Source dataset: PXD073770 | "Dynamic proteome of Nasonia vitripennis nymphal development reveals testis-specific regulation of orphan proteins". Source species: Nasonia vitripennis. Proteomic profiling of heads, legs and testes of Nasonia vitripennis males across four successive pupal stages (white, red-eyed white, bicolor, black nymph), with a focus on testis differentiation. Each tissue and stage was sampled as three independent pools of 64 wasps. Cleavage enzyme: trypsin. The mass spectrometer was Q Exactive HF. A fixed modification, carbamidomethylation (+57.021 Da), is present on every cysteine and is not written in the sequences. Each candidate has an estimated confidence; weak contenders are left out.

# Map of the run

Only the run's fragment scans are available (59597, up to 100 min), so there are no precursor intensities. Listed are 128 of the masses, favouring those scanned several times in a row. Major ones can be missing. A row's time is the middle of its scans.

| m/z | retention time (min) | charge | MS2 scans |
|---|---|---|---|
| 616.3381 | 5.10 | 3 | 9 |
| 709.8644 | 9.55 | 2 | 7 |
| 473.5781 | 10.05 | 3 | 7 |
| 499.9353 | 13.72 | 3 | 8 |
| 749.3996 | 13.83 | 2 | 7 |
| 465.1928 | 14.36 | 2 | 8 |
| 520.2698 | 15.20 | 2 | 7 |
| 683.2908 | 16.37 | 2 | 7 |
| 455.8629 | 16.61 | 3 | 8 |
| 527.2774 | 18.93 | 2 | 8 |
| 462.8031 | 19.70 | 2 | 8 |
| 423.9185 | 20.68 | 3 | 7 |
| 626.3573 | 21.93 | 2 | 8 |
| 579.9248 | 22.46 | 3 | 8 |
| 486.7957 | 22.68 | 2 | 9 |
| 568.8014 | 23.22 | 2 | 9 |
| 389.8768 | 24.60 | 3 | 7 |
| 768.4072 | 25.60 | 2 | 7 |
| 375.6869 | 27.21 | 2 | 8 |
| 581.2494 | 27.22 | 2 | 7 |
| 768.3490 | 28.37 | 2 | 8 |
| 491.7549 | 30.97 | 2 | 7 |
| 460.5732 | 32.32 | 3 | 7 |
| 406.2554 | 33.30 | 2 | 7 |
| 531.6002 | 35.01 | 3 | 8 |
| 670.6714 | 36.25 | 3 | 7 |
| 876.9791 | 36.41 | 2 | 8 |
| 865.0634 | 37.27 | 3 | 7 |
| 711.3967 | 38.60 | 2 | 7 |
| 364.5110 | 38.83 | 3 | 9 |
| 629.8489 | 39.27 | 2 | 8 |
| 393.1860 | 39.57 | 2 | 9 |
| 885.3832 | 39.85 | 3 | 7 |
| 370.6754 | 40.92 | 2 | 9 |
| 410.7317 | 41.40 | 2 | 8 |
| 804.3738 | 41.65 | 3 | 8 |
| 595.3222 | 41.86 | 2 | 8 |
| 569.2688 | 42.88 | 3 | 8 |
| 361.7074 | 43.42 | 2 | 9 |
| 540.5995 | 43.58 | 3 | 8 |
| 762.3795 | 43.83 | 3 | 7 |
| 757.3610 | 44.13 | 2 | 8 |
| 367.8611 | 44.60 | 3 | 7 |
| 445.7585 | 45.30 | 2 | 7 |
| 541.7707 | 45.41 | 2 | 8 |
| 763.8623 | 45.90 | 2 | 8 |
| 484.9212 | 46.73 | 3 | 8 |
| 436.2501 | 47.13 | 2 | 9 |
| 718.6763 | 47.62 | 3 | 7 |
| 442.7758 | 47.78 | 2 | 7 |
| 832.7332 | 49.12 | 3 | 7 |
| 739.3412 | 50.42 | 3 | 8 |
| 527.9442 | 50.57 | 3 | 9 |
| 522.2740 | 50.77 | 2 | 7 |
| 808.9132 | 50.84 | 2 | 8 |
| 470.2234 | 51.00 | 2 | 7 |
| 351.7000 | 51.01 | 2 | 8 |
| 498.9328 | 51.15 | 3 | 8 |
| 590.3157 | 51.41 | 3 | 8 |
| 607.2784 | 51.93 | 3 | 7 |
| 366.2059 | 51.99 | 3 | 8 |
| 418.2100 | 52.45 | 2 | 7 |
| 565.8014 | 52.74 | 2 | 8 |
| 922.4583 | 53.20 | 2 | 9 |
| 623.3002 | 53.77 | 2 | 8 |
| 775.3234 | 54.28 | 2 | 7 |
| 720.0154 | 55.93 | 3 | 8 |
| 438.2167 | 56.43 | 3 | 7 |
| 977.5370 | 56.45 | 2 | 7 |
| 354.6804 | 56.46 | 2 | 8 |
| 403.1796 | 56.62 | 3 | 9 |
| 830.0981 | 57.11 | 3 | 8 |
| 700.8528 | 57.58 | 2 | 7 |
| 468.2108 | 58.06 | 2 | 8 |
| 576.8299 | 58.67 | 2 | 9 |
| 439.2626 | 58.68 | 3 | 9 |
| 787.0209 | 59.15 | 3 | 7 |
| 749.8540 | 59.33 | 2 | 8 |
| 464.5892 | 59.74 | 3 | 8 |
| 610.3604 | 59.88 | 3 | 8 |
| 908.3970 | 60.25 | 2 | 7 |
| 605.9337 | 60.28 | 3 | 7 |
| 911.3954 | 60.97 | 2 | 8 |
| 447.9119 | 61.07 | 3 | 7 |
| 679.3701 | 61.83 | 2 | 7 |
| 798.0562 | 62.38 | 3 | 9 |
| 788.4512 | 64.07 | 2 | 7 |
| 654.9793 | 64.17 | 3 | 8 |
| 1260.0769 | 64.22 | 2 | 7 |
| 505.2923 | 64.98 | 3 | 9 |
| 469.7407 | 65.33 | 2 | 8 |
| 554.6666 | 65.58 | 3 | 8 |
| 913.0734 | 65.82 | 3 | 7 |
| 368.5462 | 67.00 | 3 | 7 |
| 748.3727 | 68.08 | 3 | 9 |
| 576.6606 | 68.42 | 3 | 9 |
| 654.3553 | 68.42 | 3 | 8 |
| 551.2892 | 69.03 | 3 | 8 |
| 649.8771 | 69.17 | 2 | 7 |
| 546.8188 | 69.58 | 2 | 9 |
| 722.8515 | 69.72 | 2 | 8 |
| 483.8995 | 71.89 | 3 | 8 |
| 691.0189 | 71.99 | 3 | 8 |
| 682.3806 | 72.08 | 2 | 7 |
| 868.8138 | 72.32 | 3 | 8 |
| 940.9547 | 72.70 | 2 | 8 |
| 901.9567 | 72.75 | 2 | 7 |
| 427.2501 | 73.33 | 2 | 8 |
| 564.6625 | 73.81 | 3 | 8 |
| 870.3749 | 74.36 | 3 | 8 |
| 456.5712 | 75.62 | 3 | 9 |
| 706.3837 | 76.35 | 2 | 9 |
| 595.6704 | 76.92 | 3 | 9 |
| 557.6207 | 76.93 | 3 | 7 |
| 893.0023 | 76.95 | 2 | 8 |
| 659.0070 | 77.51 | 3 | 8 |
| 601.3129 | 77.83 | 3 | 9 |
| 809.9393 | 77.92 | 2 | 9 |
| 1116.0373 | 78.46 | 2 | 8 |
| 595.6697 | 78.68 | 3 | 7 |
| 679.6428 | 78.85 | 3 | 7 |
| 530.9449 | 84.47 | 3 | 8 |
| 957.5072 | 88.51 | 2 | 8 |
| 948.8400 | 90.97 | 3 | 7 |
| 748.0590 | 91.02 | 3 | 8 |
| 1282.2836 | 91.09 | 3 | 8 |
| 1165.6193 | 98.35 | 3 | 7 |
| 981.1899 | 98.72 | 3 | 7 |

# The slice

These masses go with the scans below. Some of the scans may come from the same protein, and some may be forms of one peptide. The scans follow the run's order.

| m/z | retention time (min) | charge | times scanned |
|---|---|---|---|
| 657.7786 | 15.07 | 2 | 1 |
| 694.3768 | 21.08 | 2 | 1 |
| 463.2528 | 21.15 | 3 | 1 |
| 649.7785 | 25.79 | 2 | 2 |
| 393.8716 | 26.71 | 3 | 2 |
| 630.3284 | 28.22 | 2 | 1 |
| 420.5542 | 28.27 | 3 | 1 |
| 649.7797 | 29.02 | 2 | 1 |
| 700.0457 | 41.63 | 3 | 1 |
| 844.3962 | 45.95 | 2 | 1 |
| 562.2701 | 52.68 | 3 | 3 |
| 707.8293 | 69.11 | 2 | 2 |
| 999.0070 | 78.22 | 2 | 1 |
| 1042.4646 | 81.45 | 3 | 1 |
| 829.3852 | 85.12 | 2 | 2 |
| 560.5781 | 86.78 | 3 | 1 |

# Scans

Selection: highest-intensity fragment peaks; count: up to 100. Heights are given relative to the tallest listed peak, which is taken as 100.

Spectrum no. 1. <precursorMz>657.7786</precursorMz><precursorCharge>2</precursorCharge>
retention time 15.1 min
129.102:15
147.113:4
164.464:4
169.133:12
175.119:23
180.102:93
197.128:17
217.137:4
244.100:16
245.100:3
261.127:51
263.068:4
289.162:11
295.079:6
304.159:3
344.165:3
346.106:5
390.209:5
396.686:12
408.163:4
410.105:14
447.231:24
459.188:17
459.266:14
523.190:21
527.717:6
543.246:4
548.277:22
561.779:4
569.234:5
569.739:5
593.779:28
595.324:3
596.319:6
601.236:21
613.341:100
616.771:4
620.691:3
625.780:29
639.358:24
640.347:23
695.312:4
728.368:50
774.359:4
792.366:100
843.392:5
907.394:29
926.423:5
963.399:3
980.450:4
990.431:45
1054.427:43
Top hit: LMM(diox)DPM(ox)TGTNR (75%); LM(diox)MDPM(ox)TGTNR (10%)
The fragments leave the site open.
Source protein: RRM domain-containing protein (A0A7M7QTA2)
What each peak is under the best match:
- 792.366: y7
- 728.368: y7-CH4SO
- 907.394: y8
- 625.780: precursor-CH4SO 2+
- 447.231: y4
- 175.119: y1
- 548.277: y5
- 523.190: b4
- 601.236: y10 2+
- 410.105: MM(diox)D internal
- 396.686: y7 2+
- 289.162: y2
- 569.739: y10-CH4SO 2+ M+1
- 569.234: y10-CH4SO 2+
- 390.209: y3
- 843.392: y8-CH4SO
- 217.137: a2
- 408.163: b3
- 695.312: y6
- 774.359: y7-H2O

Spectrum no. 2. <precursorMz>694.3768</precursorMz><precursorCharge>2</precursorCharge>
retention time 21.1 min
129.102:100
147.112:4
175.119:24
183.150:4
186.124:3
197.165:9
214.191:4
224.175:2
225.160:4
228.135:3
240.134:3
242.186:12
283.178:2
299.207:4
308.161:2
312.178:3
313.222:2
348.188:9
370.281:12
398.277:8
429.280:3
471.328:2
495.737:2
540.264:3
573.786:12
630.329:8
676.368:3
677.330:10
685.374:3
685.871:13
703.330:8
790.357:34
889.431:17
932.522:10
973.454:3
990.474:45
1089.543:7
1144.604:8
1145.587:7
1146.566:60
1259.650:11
Top hit: KIGVTVSYNNHR (99%)
Source protein: RRM domain-containing protein (A0A7M7QTA2)
What each peak is:
- 1146.566: y10
- 990.474: y8
- 790.357: y6
- 175.119: y1
- 889.431: y7
- 242.186: b2
- 573.786: y10 2+
- 370.281: a4
- 1259.650: y11
- 703.330: y5
- 630.329: y11 2+
- 398.277: b4
- 1089.543: y9
- 214.191: a2
- 299.207: b3
- 225.160: b2-NH3
- 685.374: precursor-H2O 2+
- 540.264: y4
- 973.454: y8-NH3
- 312.178: y2
- 495.737: y8 2+
- 224.175: b2-H2O

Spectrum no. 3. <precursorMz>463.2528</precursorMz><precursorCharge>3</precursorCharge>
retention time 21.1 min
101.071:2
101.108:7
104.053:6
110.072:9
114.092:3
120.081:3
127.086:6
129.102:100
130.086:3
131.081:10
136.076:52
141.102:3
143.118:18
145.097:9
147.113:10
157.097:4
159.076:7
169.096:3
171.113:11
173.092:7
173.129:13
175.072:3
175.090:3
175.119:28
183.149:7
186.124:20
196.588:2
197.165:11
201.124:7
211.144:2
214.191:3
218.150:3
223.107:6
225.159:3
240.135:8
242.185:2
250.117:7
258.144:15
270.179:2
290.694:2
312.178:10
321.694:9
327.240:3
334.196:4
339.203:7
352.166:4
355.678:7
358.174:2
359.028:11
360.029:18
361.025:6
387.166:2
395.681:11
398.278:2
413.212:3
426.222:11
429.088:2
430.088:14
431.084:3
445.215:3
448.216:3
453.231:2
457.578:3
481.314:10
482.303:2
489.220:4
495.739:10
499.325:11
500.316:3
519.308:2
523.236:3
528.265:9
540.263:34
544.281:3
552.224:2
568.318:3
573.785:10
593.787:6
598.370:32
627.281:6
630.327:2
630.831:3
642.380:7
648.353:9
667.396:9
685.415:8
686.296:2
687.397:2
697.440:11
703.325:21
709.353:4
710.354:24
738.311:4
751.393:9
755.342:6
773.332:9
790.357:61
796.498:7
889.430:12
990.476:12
Same neutral mass as scan 2, at another charge and at about the same time. The peaks in common include that scan's y4, y5, y6, y7, y8, y8 2+, y10 2+ and y11 2+.
Top hit: KIGVTVSYNNHR (99%)
Source protein: RRM domain-containing protein (A0A7M7QTA2)
What each peak is:
- 790.357: y6
- 136.076: imm(Y)
- 540.263: y4
- 175.119: y1
- 703.325: y5
- 258.144: GVT internal
- 889.430: y7
- 990.476: y8
- 395.681: y6 2+
- 426.222: y3
- 499.325: b5
- 312.178: y2
- 573.785: y10 2+
- 495.739: y8 2+
- 481.314: b5-H2O
- 110.072: imm(H)
- 773.332: y6-NH3
- 685.415: b7
- 240.135: GVT-H2O internal
- 101.108: a1
- 352.166: y5 2+
- 445.215: y7 2+
- 523.236: y4-NH3
- 225.159: b2-NH3
- 141.102: b3-H2O 2+
- 630.831: y11 2+ M+1
- 214.191: a2
- 457.578: precursor-NH3 3+
- 398.278: b4
- 630.327: y11 2+
- 270.179: IGV internal
- 242.185: b2
- 686.296: y5-NH3
- 290.694: b6-H2O 2+
- 387.166: y6-NH3 2+

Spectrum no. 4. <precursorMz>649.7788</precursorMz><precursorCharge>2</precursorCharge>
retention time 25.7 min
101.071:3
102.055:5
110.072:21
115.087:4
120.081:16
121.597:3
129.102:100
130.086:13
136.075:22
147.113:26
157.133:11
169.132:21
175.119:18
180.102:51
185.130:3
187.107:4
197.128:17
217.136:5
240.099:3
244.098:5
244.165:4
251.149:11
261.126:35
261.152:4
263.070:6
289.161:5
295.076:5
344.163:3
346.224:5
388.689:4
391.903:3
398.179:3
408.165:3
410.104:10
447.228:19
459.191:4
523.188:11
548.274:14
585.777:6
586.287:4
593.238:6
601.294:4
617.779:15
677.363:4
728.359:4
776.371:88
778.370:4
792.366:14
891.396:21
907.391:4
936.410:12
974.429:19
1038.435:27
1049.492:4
Top hit: LM(ox)M(ox)DPMTGTNR (99%)
Source protein: RRM domain-containing protein (A0A7M7QTA2)
What each peak is:
- 776.371: y7
- 261.126: b2
- 1038.435: y9
- 891.396: y8
- 447.228: y4
- 974.429: y9-CH4SO
- 175.119: y1
- 197.128: b2-CH4SO
- 617.779: precursor-CH4SO 2+
- 548.274: y5
- 523.188: b4
- 410.104: M(ox)M(ox)D internal
- 593.238: y10 2+
- 289.161: y2
- 459.191: b4-CH4SO
- 388.689: y7 2+
- 408.165: b3
- 344.163: b3-CH4SO

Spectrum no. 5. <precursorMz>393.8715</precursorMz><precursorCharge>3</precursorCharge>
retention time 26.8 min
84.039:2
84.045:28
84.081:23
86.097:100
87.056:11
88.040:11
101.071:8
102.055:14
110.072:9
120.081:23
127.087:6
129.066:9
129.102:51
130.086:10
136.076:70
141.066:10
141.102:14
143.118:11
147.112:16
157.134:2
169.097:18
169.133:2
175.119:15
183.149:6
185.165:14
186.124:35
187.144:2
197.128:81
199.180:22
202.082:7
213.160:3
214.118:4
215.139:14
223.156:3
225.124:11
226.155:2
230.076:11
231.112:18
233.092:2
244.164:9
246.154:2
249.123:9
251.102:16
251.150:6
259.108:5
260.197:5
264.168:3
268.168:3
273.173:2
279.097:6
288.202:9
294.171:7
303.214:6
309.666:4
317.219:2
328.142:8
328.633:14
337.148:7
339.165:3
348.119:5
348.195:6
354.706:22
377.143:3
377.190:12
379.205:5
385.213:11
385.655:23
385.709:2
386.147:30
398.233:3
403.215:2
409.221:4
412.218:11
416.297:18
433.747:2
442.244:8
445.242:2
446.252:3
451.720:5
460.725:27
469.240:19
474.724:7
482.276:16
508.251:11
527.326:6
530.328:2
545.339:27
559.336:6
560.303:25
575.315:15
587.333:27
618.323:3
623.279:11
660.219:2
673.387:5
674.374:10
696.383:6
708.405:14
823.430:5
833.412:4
Top hit: ELNDYEIRK (99%)
Source protein: RRM domain-containing protein (A0A7M7QTA2)
What each peak is:
- 86.097: imm(L/I)
- 136.076: imm(Y)
- 129.102: y1-H2O
- 84.045: imm(E-H2O)
- 545.339: y4
- 460.725: y7-NH3 2+
- 84.081: imm(K-NH3)
- 354.706: y5 2+
- 469.240: y7 2+
- 416.297: y3
- 147.112: y1
- 708.405: y5
- 102.055: a1
- 215.139: a2
- 412.218: y6 2+
- 87.056: imm(N)
- 225.124: b2-H2O
- 88.040: imm(D)
- 130.086: y1-NH3
- 303.214: y2
- 527.326: y4-H2O
- 823.430: y6
- 339.165: b3-H2O
- 264.168: y4-H2O 2+
- 273.173: y4 2+
- 403.215: y6-H2O 2+

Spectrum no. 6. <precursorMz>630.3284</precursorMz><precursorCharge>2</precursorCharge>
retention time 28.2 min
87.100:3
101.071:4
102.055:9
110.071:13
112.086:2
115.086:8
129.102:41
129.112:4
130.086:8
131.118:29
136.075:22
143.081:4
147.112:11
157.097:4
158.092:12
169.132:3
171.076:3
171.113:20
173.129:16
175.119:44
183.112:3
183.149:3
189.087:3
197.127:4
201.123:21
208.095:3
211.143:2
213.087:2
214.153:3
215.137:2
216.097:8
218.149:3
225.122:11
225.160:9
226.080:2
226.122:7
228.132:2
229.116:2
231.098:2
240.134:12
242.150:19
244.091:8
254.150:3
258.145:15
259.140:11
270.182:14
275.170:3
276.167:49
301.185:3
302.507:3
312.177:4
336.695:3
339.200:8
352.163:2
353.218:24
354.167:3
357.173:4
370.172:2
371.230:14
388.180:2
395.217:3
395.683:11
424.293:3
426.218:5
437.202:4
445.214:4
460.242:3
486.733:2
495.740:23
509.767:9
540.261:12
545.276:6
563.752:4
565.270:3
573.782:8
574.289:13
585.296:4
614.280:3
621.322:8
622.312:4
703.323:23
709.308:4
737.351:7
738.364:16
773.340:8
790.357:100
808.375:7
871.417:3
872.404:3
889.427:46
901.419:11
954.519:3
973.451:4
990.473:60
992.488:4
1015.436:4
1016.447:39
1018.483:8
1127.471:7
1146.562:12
Relative to scan 3, the neutral mass is about 128.09 Da lighter. The peaks in common include scan 3's y5 2+, y6, y6 2+, y7, y7 2+, y8, y8 2+ and y10 2+. Shifted by that mass: scan 3's b4 to 270.182 (b3 here), b5 to 371.230 (b4 here).
Top hit: IGVTVSYNNHR (99%)
Source protein: RRM domain-containing protein (A0A7M7QTA2)
What each peak is:
- 790.357: y6
- 990.473: y8
- 889.427: y7
- 175.119: y1
- 129.102: GV-CO internal
- 353.218: b4-H2O
- 703.323: y5
- 495.740: y8 2+
- 136.075: imm(Y)
- 201.123: VT internal
- 171.113: b2
- 173.129: VT-CO internal
- 258.145: GVT internal
- 371.230: b4
- 270.182: b3
- 110.071: imm(H)
- 1146.562: y10
- 540.261: y4
- 158.092: y1-NH3
- 240.134: GVT-H2O internal
- 395.683: y6 2+
- 773.340: y6-NH3
- 573.782: y10 2+
- 621.322: precursor-H2O 2+
- 545.276: y9 2+
- 426.218: y3
- 445.214: y7 2+
- 973.451: y8-NH3
- 129.112: imm(R)
- 312.177: y2
- 157.097: GV internal
- 183.112: VT-H2O internal
- 565.270: y10-NH3 2+
- 872.404: y7-NH3
- 871.417: y7-H2O
- 352.163: y5 2+
- 486.733: y8-H2O 2+
- 112.086: imm(R-NH3)
Likely co-fragmented peptide: LQDYYNANGAK (2+, m/z 628.80): y1 147.112, y2 218.149, b2 242.150, y3 275.170, b3 357.173, y6 574.289, y7 737.351

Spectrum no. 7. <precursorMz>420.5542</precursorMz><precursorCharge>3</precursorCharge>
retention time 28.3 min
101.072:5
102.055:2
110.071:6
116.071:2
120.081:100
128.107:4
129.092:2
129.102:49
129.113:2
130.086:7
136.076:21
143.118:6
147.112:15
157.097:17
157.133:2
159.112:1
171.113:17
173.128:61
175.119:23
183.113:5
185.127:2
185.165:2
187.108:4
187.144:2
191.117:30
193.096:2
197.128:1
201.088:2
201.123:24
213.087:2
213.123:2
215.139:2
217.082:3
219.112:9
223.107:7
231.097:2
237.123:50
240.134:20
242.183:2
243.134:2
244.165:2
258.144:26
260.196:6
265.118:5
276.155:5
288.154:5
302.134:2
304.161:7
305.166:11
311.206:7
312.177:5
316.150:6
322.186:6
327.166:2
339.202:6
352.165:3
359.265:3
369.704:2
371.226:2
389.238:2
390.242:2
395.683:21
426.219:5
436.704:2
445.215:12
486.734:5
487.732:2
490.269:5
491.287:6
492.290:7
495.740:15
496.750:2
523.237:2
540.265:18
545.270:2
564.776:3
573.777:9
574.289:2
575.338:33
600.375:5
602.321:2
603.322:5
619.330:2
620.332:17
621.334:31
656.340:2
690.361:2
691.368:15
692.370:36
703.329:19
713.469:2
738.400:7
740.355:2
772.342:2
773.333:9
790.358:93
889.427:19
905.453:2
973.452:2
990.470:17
Same neutral mass as scan 6, in a different charge state and at about the same time. The peaks in common include that scan's y6, y6 2+, y7, y7 2+, y8, y8 2+, y9 2+ and y10 2+.
Top hit: IGVTVSYNNHR (99%)
Source protein: RRM domain-containing protein (A0A7M7QTA2)
What each peak is:
- 790.358: y6
- 258.144: GVT internal
- 175.119: y1
- 395.683: y6 2+
- 136.076: imm(Y)
- 240.134: GVT-H2O internal
- 703.329: y5
- 889.427: y7
- 540.265: y4
- 171.113: b2
- 990.470: y8
- 495.740: y8 2+
- 445.215: y7 2+
- 773.333: y6-NH3
- 573.777: y10 2+
- 143.118: a2
- 110.071: imm(H)
- 426.219: y3
- 288.154: TVS internal
- 312.177: y2
- 486.734: y8-H2O 2+
- 352.165: y5 2+
- 564.776: y10-H2O 2+
- 436.704: y7-NH3 2+
- 242.183: a3
- 545.270: y9 2+
- 129.113: imm(R)
- 371.226: b4
- 772.342: y6-H2O
- 523.237: y4-NH3
- 973.452: y8-NH3

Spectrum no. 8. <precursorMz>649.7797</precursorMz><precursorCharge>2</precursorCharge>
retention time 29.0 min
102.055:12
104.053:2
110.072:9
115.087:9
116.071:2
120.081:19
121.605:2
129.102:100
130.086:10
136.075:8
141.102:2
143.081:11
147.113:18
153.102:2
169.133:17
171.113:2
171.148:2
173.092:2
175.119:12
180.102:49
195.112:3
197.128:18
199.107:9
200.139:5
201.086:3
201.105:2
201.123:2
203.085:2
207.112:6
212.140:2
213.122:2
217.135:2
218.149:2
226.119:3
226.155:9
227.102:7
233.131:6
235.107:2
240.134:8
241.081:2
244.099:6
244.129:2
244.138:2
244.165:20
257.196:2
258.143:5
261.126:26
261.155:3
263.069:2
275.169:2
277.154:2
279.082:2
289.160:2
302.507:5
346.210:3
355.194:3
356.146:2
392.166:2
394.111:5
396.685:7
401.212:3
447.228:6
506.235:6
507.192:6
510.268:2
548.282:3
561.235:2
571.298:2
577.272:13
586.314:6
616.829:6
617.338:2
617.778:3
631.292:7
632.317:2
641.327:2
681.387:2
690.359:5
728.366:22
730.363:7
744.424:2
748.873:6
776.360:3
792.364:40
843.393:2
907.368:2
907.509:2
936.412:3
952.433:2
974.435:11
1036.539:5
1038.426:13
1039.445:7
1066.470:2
Same precursor as scan 4, but 3 min later. A modification may sit on another residue here, which would move the fragments between the two sites. Recurring here: that scan's b2, y1, y2, y4, y5 and y9.
Top hit: LM(ox)MDPM(ox)TGTNR (99%)
Source protein: RRM domain-containing protein (A0A7M7QTA2)
What each peak is:
- 792.364: y7
- 261.126: b2
- 728.366: y7-CH4SO
- 197.128: b2-CH4SO
- 1038.426: y9
- 175.119: y1
- 974.435: y9-CH4SO
- 396.685: y7 2+
- 507.192: b4
- 447.228: y4
- 233.131: a2
- 548.282: y5
- 617.778: precursor-CH4SO 2+
- 392.166: b3
- 104.053: imm(M)
- 843.393: y8-CH4SO
- 289.160: y2

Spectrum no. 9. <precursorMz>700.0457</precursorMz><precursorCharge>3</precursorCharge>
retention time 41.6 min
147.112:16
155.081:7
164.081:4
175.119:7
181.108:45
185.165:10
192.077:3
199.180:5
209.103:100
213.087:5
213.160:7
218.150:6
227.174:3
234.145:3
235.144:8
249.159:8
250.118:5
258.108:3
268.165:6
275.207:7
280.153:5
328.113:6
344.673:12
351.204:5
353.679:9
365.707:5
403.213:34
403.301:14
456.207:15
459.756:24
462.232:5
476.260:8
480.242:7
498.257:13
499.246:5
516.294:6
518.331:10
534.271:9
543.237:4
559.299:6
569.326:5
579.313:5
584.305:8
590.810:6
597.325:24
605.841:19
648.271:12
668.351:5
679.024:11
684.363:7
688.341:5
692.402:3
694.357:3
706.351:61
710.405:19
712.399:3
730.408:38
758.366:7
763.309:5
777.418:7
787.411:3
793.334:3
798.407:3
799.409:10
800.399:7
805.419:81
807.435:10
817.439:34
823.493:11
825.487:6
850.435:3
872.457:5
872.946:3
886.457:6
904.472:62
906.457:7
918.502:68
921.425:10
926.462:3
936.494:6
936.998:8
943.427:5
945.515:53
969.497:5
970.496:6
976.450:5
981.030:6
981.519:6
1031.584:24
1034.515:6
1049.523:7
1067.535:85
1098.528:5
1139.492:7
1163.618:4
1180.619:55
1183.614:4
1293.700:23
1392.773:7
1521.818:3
Top hit: HAPGLTEVIIYSSPDDKKK (99%)
Source protein: RRM domain-containing protein (A0A7M7QTA2)
What each peak is:
- 209.103: b2
- 1067.535: y9
- 805.419: b8
- 918.502: b9
- 904.472: y8
- 706.351: b7
- 1180.619: y10
- 945.515: y17 2+
- 181.108: a2
- 730.408: y6
- 403.213: b8 2+
- 817.439: y7
- 1031.584: b10
- 459.756: b9 2+
- 597.325: PGLTEV internal
- 1293.700: y11
- 147.112: y1
- 456.207: PDDK internal
- 403.301: y3
- 498.257: PGLTE internal
- 344.673: b7-H2O 2+
- 185.165: VI-CO internal
- 518.331: y4
- 353.679: b7 2+
- 534.271: y9 2+
- 936.998: y17-NH3 2+
- 476.260: b5
- 584.305: PDDKK internal
- 1392.773: y12
- 213.160: VI internal
- 275.207: y2
- 155.081: PG internal
- 1049.523: y9-H2O
- 559.299: b6-H2O
- 981.030: y18 2+
- 516.294: b10 2+
- 886.457: y8-H2O
- 268.165: PGL internal
- 328.113: PDD internal
- 590.810: y10 2+
- 280.153: b6-H2O 2+
- 199.180: II-CO internal
- 688.341: b7-H2O
- 365.707: y6 2+
- 213.087: PD internal
- 227.174: II internal
- 787.411: b8-H2O
- 1521.818: y13
- 712.399: y6-H2O
Likely co-fragmented peptide: ERVEAVNQAEGIVHDTEAK (3+, m/z 699.02): y2 218.150, b6 684.363, b7 798.407, b8 926.462, y9 969.497

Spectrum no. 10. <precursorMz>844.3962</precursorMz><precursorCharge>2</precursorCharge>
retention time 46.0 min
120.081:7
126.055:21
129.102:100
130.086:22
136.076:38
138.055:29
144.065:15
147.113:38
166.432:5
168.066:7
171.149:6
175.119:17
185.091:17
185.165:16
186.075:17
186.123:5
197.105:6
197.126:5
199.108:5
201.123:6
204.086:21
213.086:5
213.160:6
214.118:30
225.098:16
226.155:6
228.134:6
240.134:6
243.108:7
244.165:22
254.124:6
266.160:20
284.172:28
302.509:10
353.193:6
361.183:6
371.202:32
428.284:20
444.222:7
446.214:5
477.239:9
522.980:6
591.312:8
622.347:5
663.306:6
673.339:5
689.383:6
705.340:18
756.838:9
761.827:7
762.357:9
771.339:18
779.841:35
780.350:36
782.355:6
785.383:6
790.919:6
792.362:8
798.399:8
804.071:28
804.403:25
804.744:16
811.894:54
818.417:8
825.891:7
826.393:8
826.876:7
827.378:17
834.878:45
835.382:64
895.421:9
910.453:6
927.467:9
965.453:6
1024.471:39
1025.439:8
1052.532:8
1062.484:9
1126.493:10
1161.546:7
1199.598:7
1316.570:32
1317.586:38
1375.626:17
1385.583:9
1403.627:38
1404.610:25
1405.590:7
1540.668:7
Top hit: NRGFCFLEYESHK selected as M+1 (99%)
Source protein: RRM domain-containing protein (A0A7M7QTA2)
What each peak is:
- 129.102: y1-H2O
- 835.382: precursor-NH3 2+
- 834.878: precursor-H2O 2+
- 1024.471: b8
- 136.076: imm(Y)
- 1403.627: b11
- 147.113: y1
- 1316.570: b10
- 371.202: y3
- 284.172: y2
- 130.086: y1-NH3
- 266.160: y2-H2O
- 895.421: b7
- 1385.583: b11-H2O
- 792.362: y6
- 761.827: b12-H2O 2+
- 120.081: imm(F)
- 1540.668: b12
- 444.222: y7-H2O 2+
- 782.355: b6
- 353.193: y3-H2O
- 254.124: b2-NH3
- 663.306: y5

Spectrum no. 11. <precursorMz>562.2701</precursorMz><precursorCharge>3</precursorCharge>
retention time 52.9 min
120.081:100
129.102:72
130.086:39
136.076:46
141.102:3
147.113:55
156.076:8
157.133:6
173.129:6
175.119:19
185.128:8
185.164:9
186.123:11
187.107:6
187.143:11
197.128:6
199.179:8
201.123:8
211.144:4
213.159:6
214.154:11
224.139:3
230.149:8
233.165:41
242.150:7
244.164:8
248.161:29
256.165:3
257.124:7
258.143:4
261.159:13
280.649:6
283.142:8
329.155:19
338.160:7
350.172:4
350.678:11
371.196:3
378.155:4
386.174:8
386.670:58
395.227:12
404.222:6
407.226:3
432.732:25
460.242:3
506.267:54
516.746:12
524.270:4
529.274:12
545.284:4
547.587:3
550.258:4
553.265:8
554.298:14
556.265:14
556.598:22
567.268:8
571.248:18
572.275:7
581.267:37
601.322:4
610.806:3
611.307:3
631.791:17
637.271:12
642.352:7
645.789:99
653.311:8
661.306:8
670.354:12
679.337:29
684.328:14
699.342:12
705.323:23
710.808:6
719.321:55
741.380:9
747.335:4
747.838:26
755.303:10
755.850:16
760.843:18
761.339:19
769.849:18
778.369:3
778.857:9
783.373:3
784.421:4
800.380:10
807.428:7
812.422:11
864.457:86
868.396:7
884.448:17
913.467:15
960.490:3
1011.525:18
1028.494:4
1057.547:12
Top hit: NRDRDDLFEEFTK (99%)
Source protein: RRM domain-containing protein (A0A7M7QTA2)
What each peak is:
- 120.081: imm(F)
- 645.789: b10 2+
- 129.102: y1-H2O
- 386.670: b6 2+
- 147.113: y1
- 719.321: b11 2+
- 506.267: y4-H2O
- 233.165: LF-CO internal
- 130.086: y1-NH3
- 581.267: b9 2+
- 248.161: y2
- 556.598: precursor-NH3 3+
- 761.339: b12-NH3 2+
- 329.155: b5 2+
- 760.843: b12-H2O 2+
- 769.849: b12 2+
- 913.467: y7
- 556.265: precursor-H2O 3+
- 261.159: LF internal
- 637.271: b10-NH3 2+
- 516.746: b8 2+
- 395.227: y3
- 755.303: b6-NH3
- 800.380: y6
- 386.174: b3
- 653.311: y5
- 230.149: y2-H2O
- 868.396: b7-NH3
- 710.808: b11-NH3 2+
- 1028.494: y8
- 524.270: y4
- 378.155: b6-NH3 2+

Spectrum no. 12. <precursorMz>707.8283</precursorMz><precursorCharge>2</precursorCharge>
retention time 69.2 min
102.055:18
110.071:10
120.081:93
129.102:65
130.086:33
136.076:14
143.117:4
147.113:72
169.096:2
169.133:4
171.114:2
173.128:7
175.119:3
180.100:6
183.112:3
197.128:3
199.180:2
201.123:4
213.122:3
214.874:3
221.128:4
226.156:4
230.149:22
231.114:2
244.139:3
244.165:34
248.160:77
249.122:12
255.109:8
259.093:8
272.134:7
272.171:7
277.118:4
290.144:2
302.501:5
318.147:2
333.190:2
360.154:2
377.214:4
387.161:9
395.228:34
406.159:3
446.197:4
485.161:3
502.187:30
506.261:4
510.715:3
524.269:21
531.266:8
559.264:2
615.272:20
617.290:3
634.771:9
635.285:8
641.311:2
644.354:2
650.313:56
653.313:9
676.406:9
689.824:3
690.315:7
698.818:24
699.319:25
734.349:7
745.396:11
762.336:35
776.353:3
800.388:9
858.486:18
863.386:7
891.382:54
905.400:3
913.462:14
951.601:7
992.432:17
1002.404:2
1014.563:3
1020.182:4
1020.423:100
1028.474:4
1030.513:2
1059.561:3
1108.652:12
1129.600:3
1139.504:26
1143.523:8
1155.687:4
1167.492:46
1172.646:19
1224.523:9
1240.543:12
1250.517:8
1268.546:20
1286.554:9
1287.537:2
Against scan 11, the neutral mass is about 270.15 Da lighter. Recurring here: that scan's y1, y2, y3, y4, y5, y6 and y7. Moved by the same mass, divided by the ion's charge: that scan's b9 2+ to 446.197 (b7 2+ here), b10 2+ to 510.715 (b8 2+ here), b12 2+ to 634.771 (b10 2+ here).
Top hit: DRDDLFEEFTK (99%)
Source protein: RRM domain-containing protein (A0A7M7QTA2)
What each peak is:
- 1020.423: b8
- 120.081: imm(F)
- 248.160: y2
- 147.113: y1
- 129.102: y1-H2O
- 650.313: y10 2+
- 891.382: b7
- 1167.492: b9
- 762.336: b6
- 395.228: y3
- 130.086: y1-NH3
- 502.187: b4
- 1139.504: a9
- 699.319: precursor-NH3 2+
- 698.818: precursor-H2O 2+
- 230.149: y2-H2O
- 524.269: y4
- 615.272: b5
- 1268.546: b10
- 102.055: imm(E)
- 992.432: a8
- 913.462: y7
- 1240.543: a10
- 249.122: FT internal
- 653.313: y5
- 800.388: y6
- 634.771: b10 2+
- 387.161: b3
- 1250.517: b10-H2O
- 259.093: EE internal
- 1143.523: y9
- 255.109: b2-NH3
- 272.134: b2
- 863.386: a7
- 734.349: a6
- 446.197: b7 2+
- 506.261: y4-H2O
- 221.128: FT-CO internal
- 277.118: FE internal
- 377.214: y3-H2O
- 485.161: b4-NH3
- 510.715: b8 2+
- 406.159: FEE internal
- 244.139: a2
- 641.311: y10-H2O 2+
- 1002.404: b8-H2O
- 231.114: FT-H2O internal
Likely co-fragmented peptide: LM(ox)GFPDRLLLPK (2+, m/z 708.41): y2 244.165, b3 318.147, y8 951.601, b9 1059.561, y10 1155.687, b10 1172.646

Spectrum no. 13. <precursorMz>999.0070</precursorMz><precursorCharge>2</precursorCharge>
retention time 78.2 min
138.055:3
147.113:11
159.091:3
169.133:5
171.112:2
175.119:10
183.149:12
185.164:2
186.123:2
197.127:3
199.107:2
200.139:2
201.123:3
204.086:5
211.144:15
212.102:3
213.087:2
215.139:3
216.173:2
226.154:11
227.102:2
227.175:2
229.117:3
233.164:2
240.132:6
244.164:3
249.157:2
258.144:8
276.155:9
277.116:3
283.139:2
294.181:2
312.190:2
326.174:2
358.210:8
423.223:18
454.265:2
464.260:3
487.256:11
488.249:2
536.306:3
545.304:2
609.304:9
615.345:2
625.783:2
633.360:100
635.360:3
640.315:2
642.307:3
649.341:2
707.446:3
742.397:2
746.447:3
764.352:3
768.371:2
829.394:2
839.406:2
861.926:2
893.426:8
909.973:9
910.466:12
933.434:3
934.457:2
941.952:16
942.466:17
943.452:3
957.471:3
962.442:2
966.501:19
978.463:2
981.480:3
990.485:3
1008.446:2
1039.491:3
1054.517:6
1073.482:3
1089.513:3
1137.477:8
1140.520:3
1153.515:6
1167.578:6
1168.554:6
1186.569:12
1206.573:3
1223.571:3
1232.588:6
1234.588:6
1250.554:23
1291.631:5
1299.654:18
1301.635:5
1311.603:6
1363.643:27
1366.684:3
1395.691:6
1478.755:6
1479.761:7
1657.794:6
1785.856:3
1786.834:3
Top hit: IPKDM(ox)YEDELIPLFEK selected as M+1 (99%)
Source protein: RRM domain-containing protein (A0A7M7QTA2)
What each peak is:
- 633.360: y5
- 1363.643: b11
- 1250.554: b10
- 966.501: precursor-CH4SO 2+
- 423.223: y3
- 941.952: y15 2+
- 211.144: b2
- 183.149: a2
- 226.154: PK internal
- 487.256: PLFE internal
- 147.113: y1
- 276.155: y2
- 893.426: y14 2+
- 258.144: y2-H2O
- 1137.477: b9
- 358.210: PLF internal
- 1395.691: y11
- 1073.482: b9-CH4SO
- 746.447: y6
- 536.306: y4
- 277.116: FE internal
- 1785.856: y14
- 829.394: y13 2+
- 625.783: b10 2+
- 227.175: LI internal
- 454.265: b4
- 615.345: y5-H2O

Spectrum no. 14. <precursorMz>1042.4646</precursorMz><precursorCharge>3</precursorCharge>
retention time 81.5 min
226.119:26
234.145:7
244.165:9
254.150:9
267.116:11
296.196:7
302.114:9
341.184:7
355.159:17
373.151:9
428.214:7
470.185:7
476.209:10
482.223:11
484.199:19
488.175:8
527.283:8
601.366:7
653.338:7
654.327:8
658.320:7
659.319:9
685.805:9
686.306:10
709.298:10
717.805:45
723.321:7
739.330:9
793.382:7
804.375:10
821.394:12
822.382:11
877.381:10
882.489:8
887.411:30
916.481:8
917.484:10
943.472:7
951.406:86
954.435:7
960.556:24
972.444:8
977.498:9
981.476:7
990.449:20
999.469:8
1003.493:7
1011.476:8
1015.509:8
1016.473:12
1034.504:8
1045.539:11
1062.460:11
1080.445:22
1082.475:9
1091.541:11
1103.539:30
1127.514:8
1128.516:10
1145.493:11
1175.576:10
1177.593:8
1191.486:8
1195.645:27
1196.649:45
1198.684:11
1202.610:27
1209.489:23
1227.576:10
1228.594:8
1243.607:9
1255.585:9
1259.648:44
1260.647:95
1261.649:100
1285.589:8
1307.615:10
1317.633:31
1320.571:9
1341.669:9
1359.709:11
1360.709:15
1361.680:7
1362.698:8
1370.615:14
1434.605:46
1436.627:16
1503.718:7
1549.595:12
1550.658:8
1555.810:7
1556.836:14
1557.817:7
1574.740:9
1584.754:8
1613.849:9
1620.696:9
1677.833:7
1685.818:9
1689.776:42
Top hit: MKVWGCDIIVDWADPQEEPDEQTM(ox)SK selected as M+2 (99%)
Source protein: RRM domain-containing protein (A0A7M7QTA2)
What each peak is:
- 951.406: y8
- 1434.605: y12
- 717.805: y12 2+
- 1689.776: b14
- 1317.633: b11
- 1103.539: b9
- 887.411: y8-CH4SO
- 1202.610: b10
- 1209.489: y10
- 1080.445: y9
- 990.449: b8
- 355.159: PQE internal
- 1436.627: b24-H2O 2+
- 1370.615: y12-CH4SO
- 482.223: y4
- 1145.493: y10-CH4SO
- 709.298: y12-NH3 2+
- 476.209: y8 2+
- 686.306: y12-CH4SO 2+ M+1
- 877.381: b7
- 739.330: y6
- 373.151: DWA internal
- 1574.740: b13
- 659.319: b11 2+
- 685.805: y12-CH4SO 2+
- 972.444: b8-H2O
- 527.283: b4-H2O
- 1191.486: y10-H2O
- 488.175: DWAD internal
- 1503.718: b12
- 234.145: y2
- 470.185: DPQE internal

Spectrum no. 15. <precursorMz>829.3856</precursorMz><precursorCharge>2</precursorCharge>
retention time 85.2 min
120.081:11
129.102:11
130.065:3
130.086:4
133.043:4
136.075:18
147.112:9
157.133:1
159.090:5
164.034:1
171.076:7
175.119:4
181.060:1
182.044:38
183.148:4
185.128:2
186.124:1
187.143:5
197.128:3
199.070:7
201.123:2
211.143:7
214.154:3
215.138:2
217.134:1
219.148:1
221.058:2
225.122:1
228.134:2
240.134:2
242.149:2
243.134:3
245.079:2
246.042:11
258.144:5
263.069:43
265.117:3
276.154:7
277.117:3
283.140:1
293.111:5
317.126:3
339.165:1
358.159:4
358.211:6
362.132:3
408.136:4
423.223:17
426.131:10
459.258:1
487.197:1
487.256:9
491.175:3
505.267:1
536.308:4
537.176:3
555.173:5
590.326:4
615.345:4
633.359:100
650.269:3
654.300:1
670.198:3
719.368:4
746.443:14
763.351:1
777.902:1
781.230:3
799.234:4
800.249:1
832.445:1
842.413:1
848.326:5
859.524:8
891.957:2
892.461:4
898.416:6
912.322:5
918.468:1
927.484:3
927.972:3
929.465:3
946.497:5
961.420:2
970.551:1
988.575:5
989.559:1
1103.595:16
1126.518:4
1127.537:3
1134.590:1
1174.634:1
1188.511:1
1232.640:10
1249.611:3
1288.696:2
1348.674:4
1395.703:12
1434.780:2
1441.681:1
Top hit: DM(ox)YEDELIPLFEK (99%)
Source protein: RRM domain-containing protein (A0A7M7QTA2)
What each peak is:
- 633.359: y5
- 263.069: b2
- 136.075: imm(Y)
- 423.223: y3
- 1103.595: y9
- 746.443: y6
- 1395.703: y11
- 129.102: y1-H2O
- 120.081: imm(F)
- 1232.640: y10
- 426.131: b3
- 147.112: y1
- 487.256: PLFE internal
- 859.524: y7
- 199.070: b2-CH4SO
- 276.154: y2
- 211.143: IP internal
- 358.211: PLF internal
- 912.322: b7
- 293.111: YE internal
- 258.144: y2-H2O
- 988.575: y8
- 555.173: b4
- 848.326: b7-CH4SO
- 536.308: y4
- 130.086: y1-NH3
- 615.345: y5-H2O
- 408.136: YED internal
- 183.148: IP-CO internal
- 358.159: DEL internal
- 277.117: FE internal
- 670.198: b5
- 362.132: b3-CH4SO
- 781.230: b6-H2O
- 491.175: b4-CH4SO
- 243.134: EL internal
- 265.117: YE-CO internal
- 215.138: EL-CO internal
- 225.122: EL-H2O internal
- 763.351: y12-NH3 2+
- 970.551: y8-H2O

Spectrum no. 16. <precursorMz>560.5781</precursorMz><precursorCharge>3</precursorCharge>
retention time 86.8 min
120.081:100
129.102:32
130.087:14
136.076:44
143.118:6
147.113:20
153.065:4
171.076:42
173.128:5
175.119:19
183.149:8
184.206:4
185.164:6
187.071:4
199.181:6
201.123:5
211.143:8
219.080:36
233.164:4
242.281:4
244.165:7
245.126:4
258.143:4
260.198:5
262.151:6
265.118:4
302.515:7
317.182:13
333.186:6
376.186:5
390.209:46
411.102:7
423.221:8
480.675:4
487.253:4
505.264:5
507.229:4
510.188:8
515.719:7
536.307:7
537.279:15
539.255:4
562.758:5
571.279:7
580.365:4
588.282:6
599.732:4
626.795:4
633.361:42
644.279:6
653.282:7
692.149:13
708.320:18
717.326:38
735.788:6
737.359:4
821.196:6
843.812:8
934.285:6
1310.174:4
Compared with scan 15, this peptide measures about 21.96 Da heavier. Shared peaks include scan 15's y1, y3, y4 and y5. Moved by the same mass: scan 15's b5 to 692.149, b7 to 934.285.
Top hit: DMYEDELIPLFEK plus a calcium ion in place of two protons (+37.947 Da), site not determined (90%)
Source protein: RRM domain-containing protein (A0A7M7QTA2)
What each peak is:
- 120.081: imm(F)
- 136.076: imm(Y)
- 633.361: y5
- 717.326: y11 2+
- 219.080: a2
- 129.102: y1-H2O
- 147.113: y1
- 708.320: y11-H2O 2+
- 130.087: y1-NH3
- 692.149: b5
- 317.182: y5 2+
- 423.221: y3
- 183.149: IP-CO internal
- 211.143: IP internal
- 536.307: y4
- 571.279: y9 2+
- 934.285: b7
- 821.196: b6
- 562.758: y9-NH3 2+
- 626.795: y10-H2O 2+
- 487.253: PLFE internal
- 258.143: y2-H2O

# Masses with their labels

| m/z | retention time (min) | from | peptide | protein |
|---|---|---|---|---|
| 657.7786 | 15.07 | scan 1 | LMM(diox)DPM(ox)TGTNR (site uncertain) | RRM domain-containing protein (A0A7M7QTA2) |
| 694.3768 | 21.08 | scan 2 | KIGVTVSYNNHR | RRM domain-containing protein (A0A7M7QTA2) |
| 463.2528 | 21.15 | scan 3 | KIGVTVSYNNHR | RRM domain-containing protein (A0A7M7QTA2) |
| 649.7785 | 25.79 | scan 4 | LM(ox)M(ox)DPMTGTNR | RRM domain-containing protein (A0A7M7QTA2) |
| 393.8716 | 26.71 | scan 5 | ELNDYEIRK | RRM domain-containing protein (A0A7M7QTA2) |
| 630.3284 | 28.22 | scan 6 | IGVTVSYNNHR | RRM domain-containing protein (A0A7M7QTA2) |
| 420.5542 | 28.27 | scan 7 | IGVTVSYNNHR | RRM domain-containing protein (A0A7M7QTA2) |
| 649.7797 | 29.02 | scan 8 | LM(ox)MDPM(ox)TGTNR | RRM domain-containing protein (A0A7M7QTA2) |
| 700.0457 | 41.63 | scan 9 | HAPGLTEVIIYSSPDDKKK | RRM domain-containing protein (A0A7M7QTA2) |
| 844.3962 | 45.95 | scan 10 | NRGFCFLEYESHK selected as M+1 | RRM domain-containing protein (A0A7M7QTA2) |
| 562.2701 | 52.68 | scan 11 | NRDRDDLFEEFTK | RRM domain-containing protein (A0A7M7QTA2) |
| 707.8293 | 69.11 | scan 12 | DRDDLFEEFTK | RRM domain-containing protein (A0A7M7QTA2) |
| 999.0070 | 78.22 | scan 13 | IPKDM(ox)YEDELIPLFEK selected as M+1 | RRM domain-containing protein (A0A7M7QTA2) |
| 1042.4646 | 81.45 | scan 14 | MKVWGCDIIVDWADPQEEPDEQTM(ox)SK selected as M+2 | RRM domain-containing protein (A0A7M7QTA2) |
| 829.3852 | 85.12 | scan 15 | DM(ox)YEDELIPLFEK | RRM domain-containing protein (A0A7M7QTA2) |
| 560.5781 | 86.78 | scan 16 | DMYEDELIPLFEK + a calcium ion in place of two protons (+37.947 Da) (site open) | RRM domain-containing protein (A0A7M7QTA2) |

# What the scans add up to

- Scans 1, 2, 3, 4, 5, 6, 7, 8, 9, 10, 11, 12, 13, 14, 15 and 16: 11 peptides of RRM domain-containing protein (A0A7M7QTA2). These scans cover residues 245-260, 269-279, 298-306, 309-320, 329-373 and 387-412 of its 652 residues.